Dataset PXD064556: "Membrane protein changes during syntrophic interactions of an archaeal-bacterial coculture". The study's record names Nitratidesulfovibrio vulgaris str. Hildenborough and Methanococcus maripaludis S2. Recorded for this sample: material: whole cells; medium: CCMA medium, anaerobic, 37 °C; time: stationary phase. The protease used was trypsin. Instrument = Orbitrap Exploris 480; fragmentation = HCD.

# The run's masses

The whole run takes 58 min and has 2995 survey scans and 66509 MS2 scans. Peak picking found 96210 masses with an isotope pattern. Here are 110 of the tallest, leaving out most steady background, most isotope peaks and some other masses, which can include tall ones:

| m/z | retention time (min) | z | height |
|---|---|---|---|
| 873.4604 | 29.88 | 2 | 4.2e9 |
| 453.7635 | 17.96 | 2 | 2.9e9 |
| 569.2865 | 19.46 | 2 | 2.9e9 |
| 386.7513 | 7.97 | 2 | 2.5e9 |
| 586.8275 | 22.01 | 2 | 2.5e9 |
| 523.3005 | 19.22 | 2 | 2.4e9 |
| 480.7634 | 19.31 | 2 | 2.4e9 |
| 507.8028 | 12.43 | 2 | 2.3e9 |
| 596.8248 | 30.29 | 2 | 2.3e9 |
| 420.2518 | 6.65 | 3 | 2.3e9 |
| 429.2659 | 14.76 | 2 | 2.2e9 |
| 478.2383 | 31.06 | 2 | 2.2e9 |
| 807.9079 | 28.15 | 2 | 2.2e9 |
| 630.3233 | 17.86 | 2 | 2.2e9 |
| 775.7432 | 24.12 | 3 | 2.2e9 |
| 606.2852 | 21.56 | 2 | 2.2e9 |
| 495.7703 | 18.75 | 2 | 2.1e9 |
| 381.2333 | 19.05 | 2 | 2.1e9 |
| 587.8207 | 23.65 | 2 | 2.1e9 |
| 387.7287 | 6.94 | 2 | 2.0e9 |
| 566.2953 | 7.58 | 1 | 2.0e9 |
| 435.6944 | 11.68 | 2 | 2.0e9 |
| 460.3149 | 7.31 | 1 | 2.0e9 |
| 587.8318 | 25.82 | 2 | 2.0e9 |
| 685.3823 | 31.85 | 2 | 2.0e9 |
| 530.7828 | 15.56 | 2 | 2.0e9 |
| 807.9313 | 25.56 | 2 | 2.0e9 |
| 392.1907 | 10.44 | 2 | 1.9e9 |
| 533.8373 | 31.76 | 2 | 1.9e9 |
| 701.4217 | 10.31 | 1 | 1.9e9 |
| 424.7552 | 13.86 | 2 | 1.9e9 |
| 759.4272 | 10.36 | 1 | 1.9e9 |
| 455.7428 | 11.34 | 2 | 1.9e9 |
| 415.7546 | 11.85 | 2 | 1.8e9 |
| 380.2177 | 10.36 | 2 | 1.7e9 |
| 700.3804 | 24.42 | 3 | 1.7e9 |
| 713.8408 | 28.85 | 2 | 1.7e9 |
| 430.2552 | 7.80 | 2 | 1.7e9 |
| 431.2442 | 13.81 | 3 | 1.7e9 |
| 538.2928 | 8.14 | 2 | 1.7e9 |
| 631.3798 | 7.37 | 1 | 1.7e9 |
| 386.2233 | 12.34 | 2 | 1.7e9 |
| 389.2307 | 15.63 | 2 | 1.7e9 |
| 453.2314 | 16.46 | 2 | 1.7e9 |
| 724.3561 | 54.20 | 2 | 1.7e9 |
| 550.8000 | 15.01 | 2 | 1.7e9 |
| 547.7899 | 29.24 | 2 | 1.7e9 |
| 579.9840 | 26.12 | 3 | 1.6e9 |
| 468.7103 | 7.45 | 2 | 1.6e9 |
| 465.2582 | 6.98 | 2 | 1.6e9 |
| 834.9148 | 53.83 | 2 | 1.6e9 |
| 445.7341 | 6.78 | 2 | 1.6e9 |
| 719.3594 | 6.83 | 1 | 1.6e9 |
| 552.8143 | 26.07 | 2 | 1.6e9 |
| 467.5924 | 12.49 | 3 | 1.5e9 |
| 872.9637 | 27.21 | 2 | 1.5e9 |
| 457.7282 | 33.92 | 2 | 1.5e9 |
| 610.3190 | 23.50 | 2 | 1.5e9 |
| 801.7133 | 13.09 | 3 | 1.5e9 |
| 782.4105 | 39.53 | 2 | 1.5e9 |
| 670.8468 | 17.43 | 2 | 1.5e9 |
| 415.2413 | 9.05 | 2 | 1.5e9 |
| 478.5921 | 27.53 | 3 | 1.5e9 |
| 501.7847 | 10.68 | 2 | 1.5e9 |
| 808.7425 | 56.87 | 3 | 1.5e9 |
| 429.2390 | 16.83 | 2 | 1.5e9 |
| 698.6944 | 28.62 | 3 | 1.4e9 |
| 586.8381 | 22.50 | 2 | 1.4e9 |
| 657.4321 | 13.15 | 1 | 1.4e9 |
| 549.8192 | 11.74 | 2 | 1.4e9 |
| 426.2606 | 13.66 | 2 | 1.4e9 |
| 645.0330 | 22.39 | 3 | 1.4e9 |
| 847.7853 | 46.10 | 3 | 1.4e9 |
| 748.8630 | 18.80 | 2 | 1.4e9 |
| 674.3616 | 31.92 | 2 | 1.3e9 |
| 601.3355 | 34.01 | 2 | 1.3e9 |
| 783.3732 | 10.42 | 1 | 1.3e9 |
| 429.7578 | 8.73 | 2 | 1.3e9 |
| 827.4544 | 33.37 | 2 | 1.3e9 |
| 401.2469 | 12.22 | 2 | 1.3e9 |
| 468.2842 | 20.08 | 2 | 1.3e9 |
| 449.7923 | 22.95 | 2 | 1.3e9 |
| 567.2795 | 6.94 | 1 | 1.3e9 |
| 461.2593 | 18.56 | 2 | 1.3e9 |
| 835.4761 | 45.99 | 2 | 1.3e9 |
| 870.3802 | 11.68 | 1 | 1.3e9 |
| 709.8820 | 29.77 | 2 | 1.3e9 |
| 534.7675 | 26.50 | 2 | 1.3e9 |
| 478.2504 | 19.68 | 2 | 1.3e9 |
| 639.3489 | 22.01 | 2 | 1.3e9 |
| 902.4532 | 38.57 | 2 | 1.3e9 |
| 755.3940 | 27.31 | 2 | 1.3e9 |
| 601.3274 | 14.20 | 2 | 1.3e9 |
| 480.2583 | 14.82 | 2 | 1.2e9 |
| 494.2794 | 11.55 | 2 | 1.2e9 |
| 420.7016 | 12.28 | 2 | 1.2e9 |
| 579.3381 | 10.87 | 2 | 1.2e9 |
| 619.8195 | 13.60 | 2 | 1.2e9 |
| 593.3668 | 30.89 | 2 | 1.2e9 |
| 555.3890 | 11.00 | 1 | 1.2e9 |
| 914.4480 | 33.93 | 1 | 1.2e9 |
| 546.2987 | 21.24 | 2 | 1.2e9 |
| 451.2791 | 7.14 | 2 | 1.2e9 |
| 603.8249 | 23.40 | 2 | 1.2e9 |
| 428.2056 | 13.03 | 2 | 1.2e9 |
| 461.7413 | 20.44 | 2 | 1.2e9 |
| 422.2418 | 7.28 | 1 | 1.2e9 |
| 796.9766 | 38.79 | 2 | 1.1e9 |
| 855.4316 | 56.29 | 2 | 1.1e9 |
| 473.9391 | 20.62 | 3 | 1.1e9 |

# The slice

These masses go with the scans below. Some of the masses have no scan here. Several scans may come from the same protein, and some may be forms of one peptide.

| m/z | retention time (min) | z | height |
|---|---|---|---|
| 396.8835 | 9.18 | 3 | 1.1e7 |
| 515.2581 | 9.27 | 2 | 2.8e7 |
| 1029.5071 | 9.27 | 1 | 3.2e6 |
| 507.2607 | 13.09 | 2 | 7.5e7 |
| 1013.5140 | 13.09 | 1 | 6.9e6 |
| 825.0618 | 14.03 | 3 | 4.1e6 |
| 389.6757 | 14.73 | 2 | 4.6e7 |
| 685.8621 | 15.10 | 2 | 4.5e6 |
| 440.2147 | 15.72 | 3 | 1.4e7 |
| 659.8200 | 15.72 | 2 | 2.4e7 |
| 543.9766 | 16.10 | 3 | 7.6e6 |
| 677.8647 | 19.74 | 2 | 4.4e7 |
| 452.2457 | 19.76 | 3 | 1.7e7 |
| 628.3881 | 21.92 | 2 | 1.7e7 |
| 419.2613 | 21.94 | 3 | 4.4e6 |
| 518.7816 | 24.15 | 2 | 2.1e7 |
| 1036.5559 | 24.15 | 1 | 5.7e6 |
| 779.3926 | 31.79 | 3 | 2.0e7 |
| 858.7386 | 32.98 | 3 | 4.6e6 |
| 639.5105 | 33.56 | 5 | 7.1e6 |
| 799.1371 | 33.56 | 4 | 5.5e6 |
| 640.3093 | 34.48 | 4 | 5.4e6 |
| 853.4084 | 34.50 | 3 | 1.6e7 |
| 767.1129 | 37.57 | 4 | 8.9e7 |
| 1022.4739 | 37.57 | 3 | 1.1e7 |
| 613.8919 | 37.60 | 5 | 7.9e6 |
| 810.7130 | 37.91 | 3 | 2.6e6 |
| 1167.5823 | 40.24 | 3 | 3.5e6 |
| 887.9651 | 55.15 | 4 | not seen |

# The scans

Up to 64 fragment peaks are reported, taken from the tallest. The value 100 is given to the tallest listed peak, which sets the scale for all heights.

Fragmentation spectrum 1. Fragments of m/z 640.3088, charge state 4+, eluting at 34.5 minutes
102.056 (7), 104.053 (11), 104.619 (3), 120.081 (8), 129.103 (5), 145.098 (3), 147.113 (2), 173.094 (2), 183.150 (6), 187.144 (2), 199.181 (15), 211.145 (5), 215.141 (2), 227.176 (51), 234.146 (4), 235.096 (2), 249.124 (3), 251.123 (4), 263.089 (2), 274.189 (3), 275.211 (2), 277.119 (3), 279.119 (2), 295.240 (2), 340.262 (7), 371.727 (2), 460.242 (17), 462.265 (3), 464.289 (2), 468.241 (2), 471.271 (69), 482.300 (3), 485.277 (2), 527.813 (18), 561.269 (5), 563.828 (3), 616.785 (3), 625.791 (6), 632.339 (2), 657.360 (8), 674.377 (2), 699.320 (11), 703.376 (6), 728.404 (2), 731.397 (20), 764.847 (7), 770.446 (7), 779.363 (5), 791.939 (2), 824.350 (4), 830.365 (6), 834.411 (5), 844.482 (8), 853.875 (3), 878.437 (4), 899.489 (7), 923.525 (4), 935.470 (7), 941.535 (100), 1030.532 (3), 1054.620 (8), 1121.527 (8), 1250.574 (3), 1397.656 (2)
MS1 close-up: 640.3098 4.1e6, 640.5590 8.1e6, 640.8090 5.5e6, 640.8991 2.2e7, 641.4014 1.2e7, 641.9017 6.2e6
Ions assigned: 102.056: Imm-E, 104.053: Imm-M, 120.081: Imm-F, 129.103: y1-H2O, 145.098: a2, 147.113: y1, 173.094: b2, 275.211: y2, 468.241: y8(2+), 485.277: int. LKEN, 561.269: y10(2+), 616.785: y11-H2O(2+), 625.791: y11(2+), 632.339: y5, 657.360: b6, 699.320: y12(2+), 703.376: y6, 764.847: y13(2+), 770.446: b7, 830.365: y14(2+), 834.411: y7, 899.489: b8, 935.470: y8, 1030.532: b9, 1121.527: y10, 1250.574: y11, 1397.656: y12
Possible identities:
1. ATLKENLEMMFEGETMANNEKK [99%]
Probably mixed in: LLIPLGTIPESK [z=2] - 227.176: b2, 234.146: y2, 340.262: b3, 460.242: y4, 674.377: y6, 731.397: y7, 844.482: y8, 941.535: y9, 1054.620: y10

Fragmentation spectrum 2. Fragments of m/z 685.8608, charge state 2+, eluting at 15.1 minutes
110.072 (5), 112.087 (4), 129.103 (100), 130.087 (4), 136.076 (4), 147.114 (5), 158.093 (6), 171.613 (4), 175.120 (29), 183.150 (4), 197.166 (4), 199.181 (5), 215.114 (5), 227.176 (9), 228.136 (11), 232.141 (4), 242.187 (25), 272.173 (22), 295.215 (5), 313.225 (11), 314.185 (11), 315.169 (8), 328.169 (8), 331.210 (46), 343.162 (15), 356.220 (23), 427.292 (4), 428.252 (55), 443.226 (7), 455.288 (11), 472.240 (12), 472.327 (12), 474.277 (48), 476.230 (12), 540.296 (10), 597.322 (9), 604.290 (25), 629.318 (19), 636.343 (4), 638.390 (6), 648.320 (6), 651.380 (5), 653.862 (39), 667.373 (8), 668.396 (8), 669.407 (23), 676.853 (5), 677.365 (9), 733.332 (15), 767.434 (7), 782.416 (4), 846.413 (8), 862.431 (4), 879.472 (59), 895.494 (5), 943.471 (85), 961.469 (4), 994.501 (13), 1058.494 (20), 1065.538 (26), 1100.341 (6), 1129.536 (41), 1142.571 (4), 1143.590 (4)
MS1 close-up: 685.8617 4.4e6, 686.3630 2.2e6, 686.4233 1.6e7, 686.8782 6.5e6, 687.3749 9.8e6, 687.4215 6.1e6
Ions assigned: 112.087: Imm-R-NH3, 158.093: y1-NH3, 175.120: y1, 215.114: y2-NH3, 232.141: y2, 242.187: b2, 295.215: b3-H2O, 313.225: b3, 315.169: int. KAD, 428.252: b4, 472.240: y9(2+), 476.230: y4, 597.322: y12-CH4SO(2+), 604.290: y6, 629.318: y12(2+), 638.390: b6, 653.862: p-CH4SO(2+), 676.853: p-H2O(2+), 733.332: y7, 767.434: b7, 782.416: y8-CH4SO, 846.413: y8, 879.472: y9-CH4SO, 895.494: b9, 943.471: y9, 994.501: y10-CH4SO, 1058.494: y10, 1065.538: y11-CH4SO, 1129.536: y11
Possible identities:
1. LKADPLEGAPM(ox)GR [99%]

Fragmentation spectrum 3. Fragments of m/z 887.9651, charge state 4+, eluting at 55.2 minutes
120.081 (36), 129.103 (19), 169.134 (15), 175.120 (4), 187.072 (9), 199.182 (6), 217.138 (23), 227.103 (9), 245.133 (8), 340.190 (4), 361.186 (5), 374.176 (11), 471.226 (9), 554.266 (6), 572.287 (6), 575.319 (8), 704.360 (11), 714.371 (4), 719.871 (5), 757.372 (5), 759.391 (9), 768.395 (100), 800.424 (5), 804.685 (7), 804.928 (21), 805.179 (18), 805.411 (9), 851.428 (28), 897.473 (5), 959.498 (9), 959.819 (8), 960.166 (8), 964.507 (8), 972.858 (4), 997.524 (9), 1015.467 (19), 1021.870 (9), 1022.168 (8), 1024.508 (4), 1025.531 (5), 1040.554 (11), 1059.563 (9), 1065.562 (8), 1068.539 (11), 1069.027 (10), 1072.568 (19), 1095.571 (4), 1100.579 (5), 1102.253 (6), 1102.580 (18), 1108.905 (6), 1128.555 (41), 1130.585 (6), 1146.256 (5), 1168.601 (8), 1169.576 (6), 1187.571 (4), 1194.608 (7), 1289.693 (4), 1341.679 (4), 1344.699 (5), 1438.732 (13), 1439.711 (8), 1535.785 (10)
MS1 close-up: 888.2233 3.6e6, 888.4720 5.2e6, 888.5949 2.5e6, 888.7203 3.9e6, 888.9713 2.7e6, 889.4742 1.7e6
Ions assigned: 120.081: Imm-F, 129.103: y1-H2O, 187.072: b2, 959.498: y26(3+), 1024.508: y18-NH3(2+), 1068.539: y19(2+), 1072.568: y29(3+), 1168.601: y21(2+), 1438.732: y26(2+)
Possible identities:
1. EGFPEIAEVLKSIAFEEAEHASKFVEMNGVIK [60%]
Probably mixed in: KWWAAADGELPPFETLFETLEGR [z=3] - 175.120: y1, 361.186: y3, 575.319: y5, 704.360: y6, 851.428: y7, 1015.467: b9, 1065.562: y9, 1128.555: b10, 1194.608: y10, 1341.679: y11, 1535.785: y13

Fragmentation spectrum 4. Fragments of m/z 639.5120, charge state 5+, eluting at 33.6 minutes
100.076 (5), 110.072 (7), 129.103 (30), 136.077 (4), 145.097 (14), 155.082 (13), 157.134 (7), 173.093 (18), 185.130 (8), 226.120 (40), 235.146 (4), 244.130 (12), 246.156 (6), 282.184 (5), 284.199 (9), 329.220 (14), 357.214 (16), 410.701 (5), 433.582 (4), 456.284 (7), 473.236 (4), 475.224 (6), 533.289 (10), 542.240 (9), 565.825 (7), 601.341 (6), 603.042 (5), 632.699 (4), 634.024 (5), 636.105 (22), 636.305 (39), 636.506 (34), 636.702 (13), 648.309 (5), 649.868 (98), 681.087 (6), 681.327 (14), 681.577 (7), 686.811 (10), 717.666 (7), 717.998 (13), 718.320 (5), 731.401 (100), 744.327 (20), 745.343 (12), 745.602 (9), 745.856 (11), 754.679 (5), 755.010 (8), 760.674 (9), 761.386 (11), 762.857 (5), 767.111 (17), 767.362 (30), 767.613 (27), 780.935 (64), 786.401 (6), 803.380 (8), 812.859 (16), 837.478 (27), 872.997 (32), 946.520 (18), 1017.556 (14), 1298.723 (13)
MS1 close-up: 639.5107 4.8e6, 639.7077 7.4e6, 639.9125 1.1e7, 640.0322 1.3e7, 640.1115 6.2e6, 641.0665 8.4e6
Ions assigned: 110.072: Imm-H, 246.156: y2, 410.701: y7(2+), 473.236: b5, 475.224: y8(2+), 542.240: y13(3+), 636.105: p-NH3(5+), 636.305: p-NH3(5+)+i, 636.506: p-NH3(5+)+2i, 636.702: p-NH3(5+)+3i, 686.811: y11(2+), 717.666: y18(3+), 717.998: y18(3+)+i, 744.327: y12(2+), 760.674: y19(3+), 786.401: b8, 803.380: y20(3+), 812.859: y13(2+)
Possible identities:
1. KSAADLAEKEGLENIHDFFEESSRDEAR [90%]
Probably mixed in: ATALVYPALAGKLDGMAVR [z=3] - 173.093: b2, 244.130: b3, 357.214: b4, 456.284: b5, 533.289: y5, 946.520: y9, 1017.556: y10, 1298.723: y13

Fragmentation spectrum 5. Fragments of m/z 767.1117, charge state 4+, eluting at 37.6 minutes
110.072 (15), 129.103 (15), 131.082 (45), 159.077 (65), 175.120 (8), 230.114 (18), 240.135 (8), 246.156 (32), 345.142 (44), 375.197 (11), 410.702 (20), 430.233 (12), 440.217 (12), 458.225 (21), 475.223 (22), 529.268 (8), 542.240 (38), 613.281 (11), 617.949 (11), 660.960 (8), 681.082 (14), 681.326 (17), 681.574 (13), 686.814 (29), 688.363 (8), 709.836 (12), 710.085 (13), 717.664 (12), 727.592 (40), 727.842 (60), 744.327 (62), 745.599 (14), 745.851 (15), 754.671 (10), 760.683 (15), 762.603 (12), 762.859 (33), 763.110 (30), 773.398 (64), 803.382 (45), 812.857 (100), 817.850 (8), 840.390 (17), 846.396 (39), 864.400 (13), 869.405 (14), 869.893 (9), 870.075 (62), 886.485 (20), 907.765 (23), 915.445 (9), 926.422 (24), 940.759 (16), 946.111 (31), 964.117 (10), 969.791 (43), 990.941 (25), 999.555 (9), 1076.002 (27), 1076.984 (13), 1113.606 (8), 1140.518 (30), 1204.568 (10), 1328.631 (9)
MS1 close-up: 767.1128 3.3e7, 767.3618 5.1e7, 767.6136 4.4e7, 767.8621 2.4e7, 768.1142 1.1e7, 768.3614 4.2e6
Against scan 4, the neutral mass is about 128.11 Da lighter. Shared peaks include scan 4's y8(2+), y11(2+), y12(2+), y13(2+), y13(3+), y18(3+), y19(3+) and y20(3+).
Ions assigned: 110.072: Imm-H, 131.082: a2, 159.077: b2, 175.120: y1, 230.114: b3, 246.156: y2, 345.142: b4, 375.197: y3, 410.702: y7(2+), 430.233: a5, 440.217: b5-H2O, 458.225: b5, 475.223: y8(2+), 529.268: b6, 542.240: y13(3+), 613.281: y10(2+), 617.949: y15(3+), 660.960: y16(3+), 686.814: y11(2+), 709.836: y24(4+), 710.085: y24(4+)+i, 717.664: y18(3+), 727.592: y25(4+), 727.842: y25(4+)+i, 744.327: y12(2+), 760.683: y19(3+), 762.603: p-H2O(4+), 762.859: p-NH3(4+), 763.110: p-NH3(4+)+i, 803.382: y20(3+), 812.857: y13(2+), 846.396: y21(3+), 869.405: y14(2+), 870.075: y22(3+), 907.765: y23(3+), 915.445: b9, 926.422: y15(2+), 940.759: b25(3+), 946.111: y24(3+), 969.791: y25(3+), 990.941: y16(2+), 1076.002: y18(2+), 1140.518: y19(2+), 1204.568: y20(2+), 1328.631: b13
Possible identities:
1. SAADLAEKEGLENIHDFFEESSRDEAR [99%]

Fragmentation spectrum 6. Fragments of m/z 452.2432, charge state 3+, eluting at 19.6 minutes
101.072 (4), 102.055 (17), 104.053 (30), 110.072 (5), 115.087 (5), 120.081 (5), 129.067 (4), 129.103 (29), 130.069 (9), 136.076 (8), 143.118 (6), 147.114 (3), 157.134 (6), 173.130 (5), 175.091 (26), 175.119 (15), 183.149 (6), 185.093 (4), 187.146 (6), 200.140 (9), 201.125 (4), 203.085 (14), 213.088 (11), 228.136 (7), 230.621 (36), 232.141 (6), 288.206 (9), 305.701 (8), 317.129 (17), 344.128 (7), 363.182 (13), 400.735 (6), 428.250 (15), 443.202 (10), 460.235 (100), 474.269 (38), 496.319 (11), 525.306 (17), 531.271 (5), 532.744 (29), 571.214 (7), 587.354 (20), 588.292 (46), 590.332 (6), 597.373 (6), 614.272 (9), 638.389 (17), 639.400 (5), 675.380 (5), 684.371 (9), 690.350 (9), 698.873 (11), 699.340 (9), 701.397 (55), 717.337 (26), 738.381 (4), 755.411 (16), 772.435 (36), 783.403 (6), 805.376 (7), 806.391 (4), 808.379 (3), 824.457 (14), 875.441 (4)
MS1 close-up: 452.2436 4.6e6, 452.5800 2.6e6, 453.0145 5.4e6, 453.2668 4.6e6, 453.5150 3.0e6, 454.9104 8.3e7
Relative to scan 2, the neutral mass is about 16.00 Da lighter. Recurring here: that scan's b4, b6, y1 and y2. Shifted by that mass: that scan's y4 to 460.235, y6 to 588.292, y7 to 717.337.
Ions assigned: 102.055: Imm-E, 104.053: Imm-M, 175.119: y1, 230.621: y4(2+), 232.141: y2, 363.182: y3, 428.250: b4, 460.235: y4, 525.306: b5, 531.271: y5, 588.292: y6, 638.389: b6, 717.337: y7, 824.457: b8
Possible identities:
1. LKADPLEGAPMGR [90%]

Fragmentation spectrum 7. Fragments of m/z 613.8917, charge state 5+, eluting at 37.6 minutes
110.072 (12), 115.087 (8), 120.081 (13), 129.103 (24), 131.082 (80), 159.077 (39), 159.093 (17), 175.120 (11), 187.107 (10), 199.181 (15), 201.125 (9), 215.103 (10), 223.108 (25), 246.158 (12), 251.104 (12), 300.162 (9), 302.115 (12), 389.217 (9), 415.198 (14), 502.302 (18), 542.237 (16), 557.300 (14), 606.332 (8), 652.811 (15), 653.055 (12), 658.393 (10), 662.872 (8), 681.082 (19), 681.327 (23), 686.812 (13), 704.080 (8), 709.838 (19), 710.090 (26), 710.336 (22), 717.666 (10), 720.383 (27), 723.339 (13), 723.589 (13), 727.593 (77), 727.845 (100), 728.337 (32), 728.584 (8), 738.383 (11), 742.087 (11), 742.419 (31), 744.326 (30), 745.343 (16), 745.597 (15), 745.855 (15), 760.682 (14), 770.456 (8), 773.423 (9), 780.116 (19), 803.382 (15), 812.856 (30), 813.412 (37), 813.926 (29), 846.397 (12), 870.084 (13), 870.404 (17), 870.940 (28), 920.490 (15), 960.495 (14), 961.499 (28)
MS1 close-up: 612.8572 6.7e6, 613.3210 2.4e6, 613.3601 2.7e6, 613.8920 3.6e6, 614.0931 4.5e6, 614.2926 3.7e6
The same neutral mass as scan 5, in a different charge state and at about the same time. The peaks in common include that scan's y12(2+), y13(2+), y13(3+), y18(3+), y19(3+), y20(3+), y21(3+) and y22(3+).
Ions assigned: 110.072: Imm-H, 120.081: Imm-F, 131.082: a2, 159.077: b2, 175.120: y1, 246.158: y2, 542.237: y13(3+), 686.812: y11(2+), 717.666: y18(3+), 744.326: y12(2+), 760.682: y19(3+), 803.382: y20(3+), 812.856: y13(2+), 846.397: y21(3+), 870.084: y22(3+)
Possible identities:
1. SAADLAEKEGLENIHDFFEESSRDEAR [90%]

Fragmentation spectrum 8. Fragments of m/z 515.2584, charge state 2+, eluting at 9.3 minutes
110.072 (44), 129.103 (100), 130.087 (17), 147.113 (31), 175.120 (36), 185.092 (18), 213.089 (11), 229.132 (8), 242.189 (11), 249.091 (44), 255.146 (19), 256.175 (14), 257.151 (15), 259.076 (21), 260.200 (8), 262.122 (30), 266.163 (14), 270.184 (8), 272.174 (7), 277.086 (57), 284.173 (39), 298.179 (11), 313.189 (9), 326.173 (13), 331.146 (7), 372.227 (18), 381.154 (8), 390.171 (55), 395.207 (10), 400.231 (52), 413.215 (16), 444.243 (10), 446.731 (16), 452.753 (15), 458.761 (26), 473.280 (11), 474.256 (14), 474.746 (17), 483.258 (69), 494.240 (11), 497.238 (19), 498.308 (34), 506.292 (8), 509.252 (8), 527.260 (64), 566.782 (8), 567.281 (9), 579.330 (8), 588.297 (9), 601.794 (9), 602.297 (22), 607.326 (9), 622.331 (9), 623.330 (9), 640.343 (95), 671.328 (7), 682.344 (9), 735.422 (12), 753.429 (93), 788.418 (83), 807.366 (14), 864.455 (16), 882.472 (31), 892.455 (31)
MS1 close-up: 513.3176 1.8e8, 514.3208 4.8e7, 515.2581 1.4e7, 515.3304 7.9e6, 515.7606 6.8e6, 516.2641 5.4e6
Ions assigned: 110.072: Imm-H, 129.103: y1-H2O, 130.087: y1-NH3, 147.113: y1, 213.089: b2-CH4SO, 249.091: a2, 259.076: b2-H2O, 266.163: y2-H2O, 277.086: b2, 284.173: y2, 326.173: b3-CH4SO, 381.154: int. NEH, 390.171: b3, 395.207: y3-H2O, 413.215: y3, 483.258: p-CH4SO(2+), 494.240: int. INEH, 509.252: y4-H2O, 527.260: y4, 622.331: y5-H2O, 640.343: y5, 682.344: b6-CH4SO, 735.422: y6-H2O, 753.429: y6, 864.455: y7-H2O, 882.472: y7
Possible identities:
1. M(ox)ELINEHK [99%]

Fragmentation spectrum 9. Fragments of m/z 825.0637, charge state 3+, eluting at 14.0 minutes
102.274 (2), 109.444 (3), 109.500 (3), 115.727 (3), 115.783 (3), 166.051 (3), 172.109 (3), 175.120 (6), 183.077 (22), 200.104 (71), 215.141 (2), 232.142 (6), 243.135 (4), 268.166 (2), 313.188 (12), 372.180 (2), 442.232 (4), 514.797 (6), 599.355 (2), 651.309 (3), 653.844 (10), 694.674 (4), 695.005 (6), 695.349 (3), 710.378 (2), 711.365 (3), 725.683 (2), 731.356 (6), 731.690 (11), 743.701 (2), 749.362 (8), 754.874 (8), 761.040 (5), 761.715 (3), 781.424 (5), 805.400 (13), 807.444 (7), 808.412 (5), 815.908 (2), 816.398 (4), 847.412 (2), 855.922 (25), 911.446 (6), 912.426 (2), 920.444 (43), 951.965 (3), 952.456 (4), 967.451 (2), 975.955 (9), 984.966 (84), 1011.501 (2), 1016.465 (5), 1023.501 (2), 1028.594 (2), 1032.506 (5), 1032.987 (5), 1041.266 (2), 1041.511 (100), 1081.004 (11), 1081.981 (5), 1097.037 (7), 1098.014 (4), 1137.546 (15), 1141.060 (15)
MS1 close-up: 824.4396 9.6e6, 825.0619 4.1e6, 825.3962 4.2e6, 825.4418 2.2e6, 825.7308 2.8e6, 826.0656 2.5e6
Ions assigned: nothing assigned
Possible identities: unassigned

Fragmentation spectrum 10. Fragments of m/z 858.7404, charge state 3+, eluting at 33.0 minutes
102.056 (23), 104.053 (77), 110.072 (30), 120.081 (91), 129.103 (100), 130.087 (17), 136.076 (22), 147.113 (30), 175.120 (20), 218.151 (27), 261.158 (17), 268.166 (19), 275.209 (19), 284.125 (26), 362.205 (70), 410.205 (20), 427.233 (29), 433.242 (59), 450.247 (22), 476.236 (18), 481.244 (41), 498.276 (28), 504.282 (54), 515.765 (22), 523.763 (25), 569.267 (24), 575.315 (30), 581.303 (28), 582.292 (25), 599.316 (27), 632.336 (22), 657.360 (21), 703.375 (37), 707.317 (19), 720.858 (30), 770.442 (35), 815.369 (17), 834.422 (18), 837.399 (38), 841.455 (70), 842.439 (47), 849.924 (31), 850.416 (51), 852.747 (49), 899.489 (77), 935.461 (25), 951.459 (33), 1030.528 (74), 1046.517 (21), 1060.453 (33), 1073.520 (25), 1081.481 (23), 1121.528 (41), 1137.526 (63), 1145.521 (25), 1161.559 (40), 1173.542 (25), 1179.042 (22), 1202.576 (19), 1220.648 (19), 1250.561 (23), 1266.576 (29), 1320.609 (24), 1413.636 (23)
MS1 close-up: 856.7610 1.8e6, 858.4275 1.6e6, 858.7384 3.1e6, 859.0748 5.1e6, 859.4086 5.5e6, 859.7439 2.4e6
Compared with scan 1, this peptide measures about 15.99 Da heavier. Recurring here: that scan's b6, b7, b8, b9, y1, y2, y5 and y6. Shifted by that mass, divided by the ion's charge: scan 1's y7 to 850.416, y8 to 951.459, y8(2+) to 476.236, y10 to 1137.526, y10(2+) to 569.267.
Ions assigned: 102.056: Imm-E, 104.053: Imm-M, 120.081: Imm-F, 129.103: y1-H2O, 130.087: y1-NH3, 147.113: y1, 268.166: b3-H2O, 275.209: y2, 450.247: b8(2+), 476.236: y8(2+), 515.765: b9(2+), 569.267: y10(2+), 632.336: y5, 657.360: b6, 703.375: y6, 707.317: y12(2+), 770.442: b7, 837.399: p-CH4SO(3+), 850.416: y7, 852.747: p-H2O(3+), 899.489: b8, 951.459: y8, 1030.528: b9, 1073.520: y10-CH4SO, 1137.526: y10, 1161.559: b10, 1202.576: y11-CH4SO, 1266.576: y11, 1413.636: y12
Possible identities:
1. ATLKENLEMMFEGETM(ox)ANNEKK [99%]

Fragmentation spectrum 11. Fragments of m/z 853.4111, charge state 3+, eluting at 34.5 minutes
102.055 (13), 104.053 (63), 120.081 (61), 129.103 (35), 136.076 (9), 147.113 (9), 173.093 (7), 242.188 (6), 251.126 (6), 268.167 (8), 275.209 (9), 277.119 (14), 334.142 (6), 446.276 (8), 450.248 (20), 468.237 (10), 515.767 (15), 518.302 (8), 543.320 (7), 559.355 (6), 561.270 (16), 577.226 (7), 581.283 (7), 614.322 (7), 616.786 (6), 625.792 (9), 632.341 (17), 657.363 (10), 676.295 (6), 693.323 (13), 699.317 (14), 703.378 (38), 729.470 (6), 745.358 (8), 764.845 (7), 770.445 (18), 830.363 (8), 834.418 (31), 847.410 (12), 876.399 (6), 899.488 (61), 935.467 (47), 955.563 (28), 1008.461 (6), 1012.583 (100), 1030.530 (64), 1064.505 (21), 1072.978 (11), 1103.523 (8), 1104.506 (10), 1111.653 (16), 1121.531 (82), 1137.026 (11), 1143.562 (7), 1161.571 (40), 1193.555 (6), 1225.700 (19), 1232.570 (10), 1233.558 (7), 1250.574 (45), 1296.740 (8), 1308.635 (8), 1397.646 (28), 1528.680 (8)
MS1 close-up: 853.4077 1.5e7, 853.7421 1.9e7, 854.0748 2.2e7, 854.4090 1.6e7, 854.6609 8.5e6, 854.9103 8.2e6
Same neutral mass as scan 1, in a different charge state and at about the same time. The peaks in common include that scan's y8(2+), y10, y10(2+), y11, y11(2+), y12, y13(2+) and y14(2+).
Ions assigned: 102.055: Imm-E, 104.053: Imm-M, 120.081: Imm-F, 129.103: y1-H2O, 147.113: y1, 173.093: b2, 242.188: int. LK, 268.167: b3-H2O, 275.209: y2, 277.119: int. FE, 334.142: int. FEG, 450.248: b8(2+), 468.237: y8(2+), 515.767: b9(2+), 543.320: b5, 561.270: y10(2+), 581.283: b10(2+), 616.786: y11-H2O(2+), 625.792: y11(2+), 632.341: y5, 657.363: b6, 703.378: y6, 764.845: y13(2+), 770.445: b7, 830.363: y14(2+), 834.418: y7, 847.410: p-H2O(3+), 899.488: b8, 935.467: y8, 1008.461: y17(2+), 1030.530: b9, 1064.505: y9, 1072.978: y18(2+), 1103.523: y10-H2O, 1104.506: y10-NH3, 1121.531: y10, 1137.026: y19(2+), 1143.562: b10-H2O, 1161.571: b10, 1193.555: y20(2+), 1232.570: y11-H2O, 1233.558: y11-NH3, 1250.574: y11, 1308.635: b11, 1397.646: y12, 1528.680: y13
Possible identities:
1. ATLKENLEMMFEGETMANNEKK [99%]
Probably mixed in: ASSYANVGPEGILGLTR [z=2] - 446.276: y4, 559.355: y5, 693.323: b7, 729.470: y7, 955.563: y9, 1012.583: y10, 1111.653: y11, 1225.700: y12, 1296.740: y13

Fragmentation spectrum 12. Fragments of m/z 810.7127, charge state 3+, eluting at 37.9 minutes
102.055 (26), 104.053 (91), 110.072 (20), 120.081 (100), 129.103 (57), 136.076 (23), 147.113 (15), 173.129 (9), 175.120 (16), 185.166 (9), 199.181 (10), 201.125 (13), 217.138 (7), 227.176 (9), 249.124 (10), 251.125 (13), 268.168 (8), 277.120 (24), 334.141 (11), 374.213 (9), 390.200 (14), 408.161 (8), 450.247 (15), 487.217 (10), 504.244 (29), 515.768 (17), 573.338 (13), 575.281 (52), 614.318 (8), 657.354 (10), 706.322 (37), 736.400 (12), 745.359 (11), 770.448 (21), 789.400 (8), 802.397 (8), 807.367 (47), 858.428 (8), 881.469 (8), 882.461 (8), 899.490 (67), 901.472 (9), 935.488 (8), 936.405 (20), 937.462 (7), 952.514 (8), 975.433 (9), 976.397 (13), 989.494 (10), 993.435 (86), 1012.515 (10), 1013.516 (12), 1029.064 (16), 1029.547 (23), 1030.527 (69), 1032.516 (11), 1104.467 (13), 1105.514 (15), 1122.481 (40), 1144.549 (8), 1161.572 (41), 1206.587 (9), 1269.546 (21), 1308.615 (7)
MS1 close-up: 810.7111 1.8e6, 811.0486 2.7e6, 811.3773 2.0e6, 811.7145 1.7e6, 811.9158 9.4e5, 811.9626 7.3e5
Against scan 1, this peptide measures about 128.09 Da lighter. The peaks in common include that scan's b6, b7, b8, b9 and y1. Shifted by that mass: scan 1's y5 to 504.244 (y4 here), y6 to 575.281 (y5 here), y7 to 706.322 (y6 here), y8 to 807.367 (y7 here), y10 to 993.435 (y9 here).
Ions assigned: 102.055: Imm-E, 104.053: Imm-M, 120.081: Imm-F, 129.103: y1-H2O, 147.113: y1, 249.124: int. FE-CO, 268.168: b3-H2O, 277.120: int. FE, 334.141: int. FEG, 390.200: y3, 408.161: int. MFE, 450.247: b8(2+), 487.217: y4-NH3, 504.244: y4, 515.768: b9(2+), 575.281: y5, 657.354: b6, 706.322: y6, 770.448: b7, 807.367: y7, 881.469: b8-H2O, 882.461: b8-NH3, 899.490: b8, 936.405: y8, 975.433: y9-H2O, 993.435: y9, 1012.515: b9-H2O, 1013.516: b9-H2O+i, 1030.527: b9, 1104.467: y10-H2O, 1122.481: y10, 1144.549: b10-NH3, 1161.572: b10, 1269.546: y11
Possible identities:
1. ATLKENLEMMFEGETMANNEK [99%]

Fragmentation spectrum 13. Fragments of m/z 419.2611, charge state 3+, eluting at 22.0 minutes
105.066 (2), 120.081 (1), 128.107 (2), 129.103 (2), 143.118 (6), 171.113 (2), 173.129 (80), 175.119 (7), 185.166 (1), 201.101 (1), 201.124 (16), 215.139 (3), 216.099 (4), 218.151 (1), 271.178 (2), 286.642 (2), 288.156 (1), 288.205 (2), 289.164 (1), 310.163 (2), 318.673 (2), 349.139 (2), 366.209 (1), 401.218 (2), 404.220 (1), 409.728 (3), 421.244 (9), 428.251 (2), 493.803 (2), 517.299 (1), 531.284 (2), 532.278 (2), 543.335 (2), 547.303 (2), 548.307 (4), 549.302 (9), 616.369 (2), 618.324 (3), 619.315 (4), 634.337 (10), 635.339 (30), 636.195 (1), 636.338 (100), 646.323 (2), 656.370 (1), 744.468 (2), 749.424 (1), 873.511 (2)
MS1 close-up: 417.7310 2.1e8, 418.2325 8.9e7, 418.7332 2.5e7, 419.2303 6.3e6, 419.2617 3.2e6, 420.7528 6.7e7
Ions assigned: 129.103: y1-H2O, 143.118: a2, 171.113: b2, 201.124: y2-NH3, 218.151: y2, 428.251: y8-H2O(2+), 493.803: y9(2+), 517.299: y5, 543.335: y10(2+), 616.369: y6, 744.468: y7, 873.511: y8
Possible identities:
1. GIVIEKVGLEAK [90%]

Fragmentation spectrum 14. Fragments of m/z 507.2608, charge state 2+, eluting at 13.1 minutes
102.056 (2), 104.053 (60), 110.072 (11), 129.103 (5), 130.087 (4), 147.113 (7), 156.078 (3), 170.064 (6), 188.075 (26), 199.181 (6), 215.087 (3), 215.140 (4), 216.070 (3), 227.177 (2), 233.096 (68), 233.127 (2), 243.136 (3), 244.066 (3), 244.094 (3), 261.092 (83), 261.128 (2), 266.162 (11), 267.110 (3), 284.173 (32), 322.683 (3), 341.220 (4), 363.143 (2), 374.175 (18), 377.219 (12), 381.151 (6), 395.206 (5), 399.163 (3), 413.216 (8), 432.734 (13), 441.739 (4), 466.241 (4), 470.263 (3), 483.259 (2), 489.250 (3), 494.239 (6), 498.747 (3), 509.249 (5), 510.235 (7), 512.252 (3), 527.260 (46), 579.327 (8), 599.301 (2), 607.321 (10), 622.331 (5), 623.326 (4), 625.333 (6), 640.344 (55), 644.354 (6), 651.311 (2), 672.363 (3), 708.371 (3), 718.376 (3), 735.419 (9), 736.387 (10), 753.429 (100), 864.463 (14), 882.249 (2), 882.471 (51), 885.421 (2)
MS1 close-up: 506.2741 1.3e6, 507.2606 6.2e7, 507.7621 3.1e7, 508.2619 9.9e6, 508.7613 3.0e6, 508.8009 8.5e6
Compared with scan 8, this peptide measures about 16.00 Da lighter. The peaks in common include that scan's y1, y2, y3, y4, y5, y6 and y7. Moved by the same mass: that scan's b2 to 261.092, b3 to 374.175.
Ions assigned: 102.056: Imm-E, 104.053: Imm-M, 110.072: Imm-H, 129.103: y1-H2O, 130.087: y1-NH3, 147.113: y1, 199.181: int. LI-CO, 215.140: int. EL-CO, 227.177: int. LI, 233.096: a2, 243.136: int. EL, 244.094: int. NE, 261.092: b2, 266.162: y2-H2O, 267.110: int. EH, 284.173: y2, 341.220: int. LIN, 363.143: int. NEH-H2O, 374.175: b3, 377.219: y6(2+), 381.151: int. NEH, 395.206: y3-H2O, 413.216: y3, 432.734: y7-H2O(2+), 441.739: y7(2+), 470.263: int. ELIN, 494.239: int. INEH, 498.747: p-NH3(2+), 509.249: y4-H2O, 510.235: y4-NH3, 527.260: y4, 622.331: y5-H2O, 640.344: y5, 735.419: y6-H2O, 753.429: y6, 864.463: y7-H2O, 882.471: y7
Possible identities:
1. MELINEHK [99%]

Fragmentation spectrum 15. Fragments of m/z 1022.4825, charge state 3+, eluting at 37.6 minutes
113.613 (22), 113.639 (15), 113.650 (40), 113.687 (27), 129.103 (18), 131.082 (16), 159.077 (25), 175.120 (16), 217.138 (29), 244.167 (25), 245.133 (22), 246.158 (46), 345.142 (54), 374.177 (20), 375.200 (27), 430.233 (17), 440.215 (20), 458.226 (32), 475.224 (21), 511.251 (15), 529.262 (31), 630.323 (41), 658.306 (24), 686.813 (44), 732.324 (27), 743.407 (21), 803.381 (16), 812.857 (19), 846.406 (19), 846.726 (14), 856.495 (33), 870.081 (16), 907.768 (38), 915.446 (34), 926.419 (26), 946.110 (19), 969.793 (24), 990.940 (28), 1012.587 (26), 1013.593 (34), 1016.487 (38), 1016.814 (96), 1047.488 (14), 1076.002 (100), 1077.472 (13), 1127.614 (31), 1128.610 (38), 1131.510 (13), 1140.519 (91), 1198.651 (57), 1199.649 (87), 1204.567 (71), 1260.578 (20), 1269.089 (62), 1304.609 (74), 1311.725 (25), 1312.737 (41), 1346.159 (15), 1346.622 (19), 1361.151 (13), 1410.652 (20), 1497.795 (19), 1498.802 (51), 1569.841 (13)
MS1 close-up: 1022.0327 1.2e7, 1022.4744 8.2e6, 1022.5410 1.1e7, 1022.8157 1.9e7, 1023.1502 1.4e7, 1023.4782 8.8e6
The same neutral mass as scan 7, at another charge and at about the same time. The peaks in common include scan 7's b2, y1, y2, y11(2+) and y13(2+).
Ions assigned: 131.082: a2, 159.077: b2, 175.120: y1, 246.158: y2, 345.142: b4, 375.200: y3, 430.233: a5, 440.215: b5-H2O, 458.226: b5, 475.224: y8(2+), 511.251: b6-H2O, 529.262: b6, 658.306: b7, 686.813: y11(2+), 812.857: y13(2+), 915.446: b9, 926.419: y15(2+), 946.110: y24(3+), 969.793: y25(3+), 990.940: y16(2+), 1016.487: p-H2O(3+), 1016.814: p-NH3(3+), 1047.488: y17(2+), 1076.002: y18(2+), 1131.510: y19-H2O(2+), 1140.519: y19(2+), 1204.567: y20(2+), 1260.578: y21-NH3(2+), 1269.089: y21(2+), 1304.609: y22(2+), 1361.151: y23(2+), 1410.652: b25(2+)
Possible identities:
1. SAADLAEKEGLENIHDFFEESSRDEAR [99%]
Probably mixed in: MLETAGEIADGVLINASNPK [z=2] - 244.167: y2, 245.133: b2, 374.177: b3, 630.323: y6, 732.324: b7, 743.407: y7, 856.495: y8, 1012.587: y10, 1127.614: y11, 1198.651: y12, 1311.725: y13, 1497.795: y15

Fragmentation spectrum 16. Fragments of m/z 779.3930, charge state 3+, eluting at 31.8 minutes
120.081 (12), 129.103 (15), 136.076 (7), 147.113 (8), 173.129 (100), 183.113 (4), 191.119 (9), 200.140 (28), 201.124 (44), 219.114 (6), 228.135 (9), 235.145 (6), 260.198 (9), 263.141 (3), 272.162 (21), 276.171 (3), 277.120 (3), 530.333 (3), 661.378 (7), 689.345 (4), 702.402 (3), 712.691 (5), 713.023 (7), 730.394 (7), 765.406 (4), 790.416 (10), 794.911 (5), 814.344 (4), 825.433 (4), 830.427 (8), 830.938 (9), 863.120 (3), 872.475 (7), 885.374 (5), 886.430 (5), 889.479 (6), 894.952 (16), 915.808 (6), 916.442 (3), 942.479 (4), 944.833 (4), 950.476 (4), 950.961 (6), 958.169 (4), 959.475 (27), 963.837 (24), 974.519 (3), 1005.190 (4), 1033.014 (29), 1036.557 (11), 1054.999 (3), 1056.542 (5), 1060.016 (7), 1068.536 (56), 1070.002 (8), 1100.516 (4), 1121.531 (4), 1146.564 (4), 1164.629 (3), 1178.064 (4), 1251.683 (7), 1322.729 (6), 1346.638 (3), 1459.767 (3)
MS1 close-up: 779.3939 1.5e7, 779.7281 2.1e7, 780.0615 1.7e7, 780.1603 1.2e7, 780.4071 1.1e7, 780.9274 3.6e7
Ions assigned: 120.081: Imm-F, 129.103: y1-H2O, 147.113: y1, 173.129: a2, 183.113: b2-H2O, 191.119: int. AF-CO, 201.124: b2, 219.114: int. AF, 260.198: y2, 272.162: b3, 276.171: int. KF, 277.120: int. FE, 530.333: y5, 661.378: y6, 712.691: y19(3+), 713.023: y19(3+)+i, 730.394: y13(2+), 790.416: y7, 794.911: y14(2+), 830.427: y15(2+), 886.430: y16-NH3(2+), 889.479: y8, 894.952: y16(2+), 950.476: y17-H2O(2+), 950.961: y17-NH3(2+), 959.475: y17(2+), 1033.014: y18(2+), 1036.557: y9, 1060.016: y19-NH3(2+), 1068.536: y19(2+), 1164.629: y10, 1251.683: y11, 1322.729: y12, 1459.767: y13
Possible identities:
1. SIAFEEAEHASKFVEMNGVIK [99%]

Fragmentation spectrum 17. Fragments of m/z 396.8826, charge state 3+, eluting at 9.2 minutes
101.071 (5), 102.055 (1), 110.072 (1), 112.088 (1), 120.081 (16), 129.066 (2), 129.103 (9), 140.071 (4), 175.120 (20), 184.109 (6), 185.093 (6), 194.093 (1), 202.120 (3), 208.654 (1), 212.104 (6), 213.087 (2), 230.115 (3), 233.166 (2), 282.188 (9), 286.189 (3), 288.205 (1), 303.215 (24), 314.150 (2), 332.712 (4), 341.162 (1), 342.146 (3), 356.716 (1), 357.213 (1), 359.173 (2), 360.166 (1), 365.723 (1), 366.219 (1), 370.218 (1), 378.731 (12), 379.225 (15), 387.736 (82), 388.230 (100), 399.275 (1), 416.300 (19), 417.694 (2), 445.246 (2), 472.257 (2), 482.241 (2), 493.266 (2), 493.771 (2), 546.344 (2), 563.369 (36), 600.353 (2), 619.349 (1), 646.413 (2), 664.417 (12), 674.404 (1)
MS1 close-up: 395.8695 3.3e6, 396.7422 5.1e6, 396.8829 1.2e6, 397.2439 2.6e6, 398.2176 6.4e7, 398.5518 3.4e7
Ions assigned: nothing assigned
Possible identities: none found

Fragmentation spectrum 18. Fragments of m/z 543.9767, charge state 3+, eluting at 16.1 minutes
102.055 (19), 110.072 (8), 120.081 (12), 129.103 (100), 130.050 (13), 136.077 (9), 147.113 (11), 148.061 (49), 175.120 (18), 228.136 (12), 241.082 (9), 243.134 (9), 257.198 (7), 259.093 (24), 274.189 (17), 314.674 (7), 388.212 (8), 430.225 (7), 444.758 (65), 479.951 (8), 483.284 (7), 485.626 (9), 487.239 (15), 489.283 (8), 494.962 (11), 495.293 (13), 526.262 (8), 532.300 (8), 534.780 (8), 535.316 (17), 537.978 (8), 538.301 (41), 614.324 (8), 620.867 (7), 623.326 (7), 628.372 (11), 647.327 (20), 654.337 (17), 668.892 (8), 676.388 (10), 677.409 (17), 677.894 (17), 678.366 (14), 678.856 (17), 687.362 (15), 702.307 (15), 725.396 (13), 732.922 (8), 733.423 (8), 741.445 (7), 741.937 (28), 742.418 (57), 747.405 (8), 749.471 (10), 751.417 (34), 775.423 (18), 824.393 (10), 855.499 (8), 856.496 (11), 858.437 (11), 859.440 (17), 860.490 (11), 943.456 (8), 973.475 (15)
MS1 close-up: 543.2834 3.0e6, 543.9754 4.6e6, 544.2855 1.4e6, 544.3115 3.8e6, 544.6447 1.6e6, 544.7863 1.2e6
Ions assigned: nothing assigned
Possible identities: none found

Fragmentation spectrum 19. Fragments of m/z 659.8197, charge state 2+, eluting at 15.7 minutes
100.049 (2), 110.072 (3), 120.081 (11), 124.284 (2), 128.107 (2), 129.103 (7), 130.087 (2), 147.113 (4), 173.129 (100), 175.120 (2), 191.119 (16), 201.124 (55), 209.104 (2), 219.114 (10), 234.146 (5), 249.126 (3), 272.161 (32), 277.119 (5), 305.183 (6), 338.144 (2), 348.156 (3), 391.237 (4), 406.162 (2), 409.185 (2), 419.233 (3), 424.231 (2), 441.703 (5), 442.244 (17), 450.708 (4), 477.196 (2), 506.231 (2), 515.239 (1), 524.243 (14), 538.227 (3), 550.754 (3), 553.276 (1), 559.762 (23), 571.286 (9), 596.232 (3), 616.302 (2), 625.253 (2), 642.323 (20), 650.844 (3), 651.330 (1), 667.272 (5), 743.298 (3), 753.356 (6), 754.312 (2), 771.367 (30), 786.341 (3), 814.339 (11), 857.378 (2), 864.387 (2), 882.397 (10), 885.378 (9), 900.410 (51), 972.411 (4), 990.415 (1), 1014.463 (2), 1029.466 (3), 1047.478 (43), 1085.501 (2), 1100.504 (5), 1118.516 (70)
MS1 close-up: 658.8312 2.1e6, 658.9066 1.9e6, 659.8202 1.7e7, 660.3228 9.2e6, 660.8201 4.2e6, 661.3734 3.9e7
Against scan 16, this peptide measures about 1017.53 Da lighter. Recurring here: that scan's b2, b3 and y1. Shifted by that mass, divided by the ion's charge: scan 16's y11 to 234.146 (y2 here), y13 to 442.244 (y4 here), y17(2+) to 450.708 (y8(2+) here), y18(2+) to 524.243 (y9(2+) here), y19(2+) to 559.762 (y10(2+) here).
Ions assigned: 110.072: Imm-H, 120.081: Imm-F, 129.103: y1-H2O, 130.087: y1-NH3, 147.113: y1, 173.129: a2, 191.119: int. AF-CO, 201.124: b2, 209.104: int. HA, 219.114: int. AF, 234.146: y2, 249.126: int. FE-CO, 272.161: b3, 277.119: int. FE, 305.183: y3, 348.156: int. AFE, 391.237: a4, 406.162: int. FEE, 409.185: int. AEHA, 419.233: b4, 424.231: y4-H2O, 441.703: y8-H2O(2+), 442.244: y4, 450.708: y8(2+), 477.196: int. AFEE, 515.239: y9-H2O(2+), 524.243: y9(2+), 550.754: y10-H2O(2+), 553.276: y5-H2O, 559.762: y10(2+), 571.286: y5, 616.302: y11(2+), 642.323: y6, 753.356: y7-H2O, 771.367: y7, 882.397: y8-H2O, 900.410: y8, 1014.463: b9, 1029.466: y9-H2O, 1047.478: y9, 1085.501: b10, 1100.504: y10-H2O, 1118.516: y10
Possible identities:
1. SIAFEEAEHASK [99%]

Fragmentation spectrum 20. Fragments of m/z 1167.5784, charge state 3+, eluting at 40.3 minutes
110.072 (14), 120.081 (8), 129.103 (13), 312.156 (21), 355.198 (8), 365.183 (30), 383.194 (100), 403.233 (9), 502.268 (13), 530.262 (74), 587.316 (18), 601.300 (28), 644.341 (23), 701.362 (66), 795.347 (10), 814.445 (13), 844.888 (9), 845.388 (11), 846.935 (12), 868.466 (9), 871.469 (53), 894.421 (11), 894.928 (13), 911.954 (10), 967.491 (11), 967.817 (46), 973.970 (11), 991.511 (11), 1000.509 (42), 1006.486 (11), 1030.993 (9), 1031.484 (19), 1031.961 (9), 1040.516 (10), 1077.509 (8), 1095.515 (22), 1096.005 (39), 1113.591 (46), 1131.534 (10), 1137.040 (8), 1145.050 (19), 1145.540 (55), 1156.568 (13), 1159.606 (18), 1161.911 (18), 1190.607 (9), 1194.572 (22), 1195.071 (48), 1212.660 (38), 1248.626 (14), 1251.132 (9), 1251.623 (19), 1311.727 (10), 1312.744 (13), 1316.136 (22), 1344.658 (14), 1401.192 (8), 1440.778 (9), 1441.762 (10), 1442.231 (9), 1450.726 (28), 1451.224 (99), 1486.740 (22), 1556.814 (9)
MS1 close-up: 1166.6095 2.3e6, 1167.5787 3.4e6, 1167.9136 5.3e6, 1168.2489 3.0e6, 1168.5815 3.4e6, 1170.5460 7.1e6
Ions assigned: 110.072: Imm-H, 120.081: Imm-F, 129.103: y1-H2O, 312.156: b3, 355.198: a4, 365.183: b4-H2O, 383.194: b4, 403.233: y4, 502.268: a5, 530.262: b5, 587.316: y6, 601.300: b6, 644.341: y7, 701.362: y8, 814.445: y9, 846.935: y17(2+), 871.469: y10, 1000.509: y11, 1006.486: b10, 1030.993: b19(2+), 1077.509: b11, 1095.515: b20(2+), 1113.591: y12, 1145.050: b21(2+), 1161.911: p-NH3(3+), 1190.607: b12, 1194.572: b22(2+), 1195.071: b22(2+)+i, 1212.660: y13, 1251.132: b23(2+), 1251.623: b23(2+)+i, 1311.727: y14, 1440.778: y15, 1450.726: y28(2+)
Possible identities:
1. (pyro)-QVTAFAPGNHAINFIDEHDEVVIEGIGGPSGQAK [99%]

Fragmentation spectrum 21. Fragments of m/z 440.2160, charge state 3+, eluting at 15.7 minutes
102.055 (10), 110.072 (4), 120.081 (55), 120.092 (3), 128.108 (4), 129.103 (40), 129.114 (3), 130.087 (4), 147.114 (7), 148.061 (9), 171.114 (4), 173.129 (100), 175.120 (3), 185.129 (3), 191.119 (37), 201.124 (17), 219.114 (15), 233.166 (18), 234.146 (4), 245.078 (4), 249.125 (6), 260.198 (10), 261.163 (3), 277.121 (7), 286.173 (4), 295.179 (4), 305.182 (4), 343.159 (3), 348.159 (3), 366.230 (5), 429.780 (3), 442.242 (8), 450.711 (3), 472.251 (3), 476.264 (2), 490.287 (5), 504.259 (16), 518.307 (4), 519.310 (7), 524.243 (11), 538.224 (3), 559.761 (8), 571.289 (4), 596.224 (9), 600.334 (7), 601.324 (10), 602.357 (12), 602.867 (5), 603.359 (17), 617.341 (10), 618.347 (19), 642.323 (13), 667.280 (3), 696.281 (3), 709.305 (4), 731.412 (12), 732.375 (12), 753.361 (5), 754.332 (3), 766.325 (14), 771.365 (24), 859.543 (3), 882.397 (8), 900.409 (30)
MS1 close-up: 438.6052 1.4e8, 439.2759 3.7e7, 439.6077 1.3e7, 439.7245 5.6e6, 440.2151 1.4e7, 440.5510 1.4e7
Same neutral mass as scan 19, in a different charge state and at about the same time. The peaks in common include scan 19's y4, y5, y6, y7, y8, y8(2+), y9(2+) and y10(2+).
Ions assigned: 102.055: Imm-E, 110.072: Imm-H, 120.081: Imm-F, 129.103: y1-H2O, 130.087: y1-NH3, 147.114: y1, 173.129: a2, 185.129: int. IA, 191.119: int. AF-CO, 201.124: b2, 219.114: int. AF, 234.146: y2, 249.125: int. FE-CO, 277.121: int. FE, 305.182: y3, 348.159: int. AFE, 442.242: y4, 450.711: y8(2+), 524.243: y9(2+), 559.761: y10(2+), 571.289: y5, 642.323: y6, 753.361: y7-H2O, 771.365: y7, 882.397: y8-H2O, 900.409: y8
Possible identities:
1. SIAFEEAEHASK [99%]

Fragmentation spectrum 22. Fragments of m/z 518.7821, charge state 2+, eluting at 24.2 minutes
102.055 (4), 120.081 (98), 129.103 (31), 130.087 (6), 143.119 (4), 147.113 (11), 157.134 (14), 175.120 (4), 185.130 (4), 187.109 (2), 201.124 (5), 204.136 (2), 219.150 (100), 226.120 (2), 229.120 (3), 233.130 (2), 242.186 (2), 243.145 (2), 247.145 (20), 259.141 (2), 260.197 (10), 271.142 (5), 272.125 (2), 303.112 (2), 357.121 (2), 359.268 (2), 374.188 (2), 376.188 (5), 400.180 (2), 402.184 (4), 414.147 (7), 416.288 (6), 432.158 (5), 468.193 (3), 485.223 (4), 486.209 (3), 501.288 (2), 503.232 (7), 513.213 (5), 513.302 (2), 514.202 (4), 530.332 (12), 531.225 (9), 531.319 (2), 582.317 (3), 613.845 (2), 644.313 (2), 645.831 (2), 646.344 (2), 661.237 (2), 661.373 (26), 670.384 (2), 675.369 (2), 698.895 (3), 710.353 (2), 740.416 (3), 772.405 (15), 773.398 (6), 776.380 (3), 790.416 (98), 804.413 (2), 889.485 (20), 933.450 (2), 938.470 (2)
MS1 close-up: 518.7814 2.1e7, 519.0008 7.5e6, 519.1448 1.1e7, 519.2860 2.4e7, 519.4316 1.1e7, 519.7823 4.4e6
Compared with scan 16, this peptide measures about 1299.61 Da lighter. Shared peaks include scan 16's y1, y2, y5, y6, y7 and y8.
Ions assigned: 102.055: Imm-E, 120.081: Imm-F, 129.103: y1-H2O, 130.087: y1-NH3, 147.113: y1, 201.124: int. VE-CO, 219.150: a2, 229.120: int. VE, 242.186: y2-H2O, 247.145: b2, 260.197: y2, 271.142: int. NGV, 303.112: int. MNG, 359.268: y3, 376.188: b3, 402.184: int. MNGV, 416.288: y4, 432.158: int. EMNG, 513.302: y5-NH3, 530.332: y5, 661.373: y6, 772.405: y7-H2O, 790.416: y7, 889.485: y8
Possible identities:
1. FVEMNGVIK [99%]

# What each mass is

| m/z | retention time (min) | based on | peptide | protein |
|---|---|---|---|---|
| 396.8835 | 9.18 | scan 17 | not assigned | - |
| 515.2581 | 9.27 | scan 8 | M(ox)ELINEHK | Rubrerythrin (Q6LY55) |
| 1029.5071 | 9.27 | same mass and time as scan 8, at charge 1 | M(ox)ELINEHK | Rubrerythrin (Q6LY55) |
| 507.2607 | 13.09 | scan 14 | MELINEHK | Rubrerythrin (Q6LY55) |
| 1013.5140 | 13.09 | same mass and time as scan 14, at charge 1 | MELINEHK | Rubrerythrin (Q6LY55) |
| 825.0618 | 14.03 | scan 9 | not assigned | - |
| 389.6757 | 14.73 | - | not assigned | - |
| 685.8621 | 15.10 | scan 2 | LKADPLEGAPM(ox)GR | rps12 |
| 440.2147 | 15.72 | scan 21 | SIAFEEAEHASK | Rubrerythrin (Q6LY55) |
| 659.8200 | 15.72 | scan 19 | SIAFEEAEHASK | Rubrerythrin (Q6LY55) |
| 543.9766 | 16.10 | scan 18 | not assigned | - |
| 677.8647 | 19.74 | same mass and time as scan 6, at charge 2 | LKADPLEGAPMGR | rps12 |
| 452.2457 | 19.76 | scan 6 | LKADPLEGAPMGR | rps12 |
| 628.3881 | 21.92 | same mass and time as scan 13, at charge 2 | GIVIEKVGLEAK | rps12 |
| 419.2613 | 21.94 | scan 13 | GIVIEKVGLEAK | rps12 |
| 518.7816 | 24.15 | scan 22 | FVEMNGVIK | Rubrerythrin (Q6LY55) |
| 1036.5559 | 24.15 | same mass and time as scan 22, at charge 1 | FVEMNGVIK | Rubrerythrin (Q6LY55) |
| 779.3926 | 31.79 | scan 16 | SIAFEEAEHASKFVEMNGVIK | Rubrerythrin (Q6LY55) |
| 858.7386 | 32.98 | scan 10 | ATLKENLEMMFEGETM(ox)ANNEKK | Rubrerythrin (Q6LY55) |
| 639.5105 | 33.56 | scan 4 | KSAADLAEKEGLENIHDFFEESSRDEAR | Rubrerythrin (Q6LY55) |
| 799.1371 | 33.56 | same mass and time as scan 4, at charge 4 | KSAADLAEKEGLENIHDFFEESSRDEAR | Rubrerythrin (Q6LY55) |
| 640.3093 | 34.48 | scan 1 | ATLKENLEMMFEGETMANNEKK | Rubrerythrin (Q6LY55) |
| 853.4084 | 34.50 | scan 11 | ATLKENLEMMFEGETMANNEKK | Rubrerythrin (Q6LY55) |
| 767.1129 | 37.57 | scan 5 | SAADLAEKEGLENIHDFFEESSRDEAR | Rubrerythrin (Q6LY55) |
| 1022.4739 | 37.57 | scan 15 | SAADLAEKEGLENIHDFFEESSRDEAR | Rubrerythrin (Q6LY55) |
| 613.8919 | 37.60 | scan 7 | SAADLAEKEGLENIHDFFEESSRDEAR | Rubrerythrin (Q6LY55) |
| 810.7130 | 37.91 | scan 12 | ATLKENLEMMFEGETMANNEK | Rubrerythrin (Q6LY55) |
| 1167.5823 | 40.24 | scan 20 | (pyro)-QVTAFAPGNHAINFIDEHDEVVIEGIGGPSGQAK | rps12 |
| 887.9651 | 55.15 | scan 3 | EGFPEIAEVLKSIAFEEAEHASKFVEMNGVIK (uncertain) | Rubrerythrin (Q6LY55), if the peptide is right |

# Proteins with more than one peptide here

- Scans 1, 4, 5, 7, 8, 10, 11, 12, 14, 15, 16, 19, 21 and 22: 8 peptides of Rubrerythrin (MMP1136, Q6LY55, Methanococcus maripaludis). These scans cover residues 1-8 and 56-125 of its 139 residues. Scan 3 may belong here too.
- Scans 2, 6, 13 and 20: 3 peptides of Small ribosomal subunit protein uS12 (rps12, Q6LXI4, Methanococcus maripaludis). These scans cover residues 39-63 and 83-116 of its 147 residues.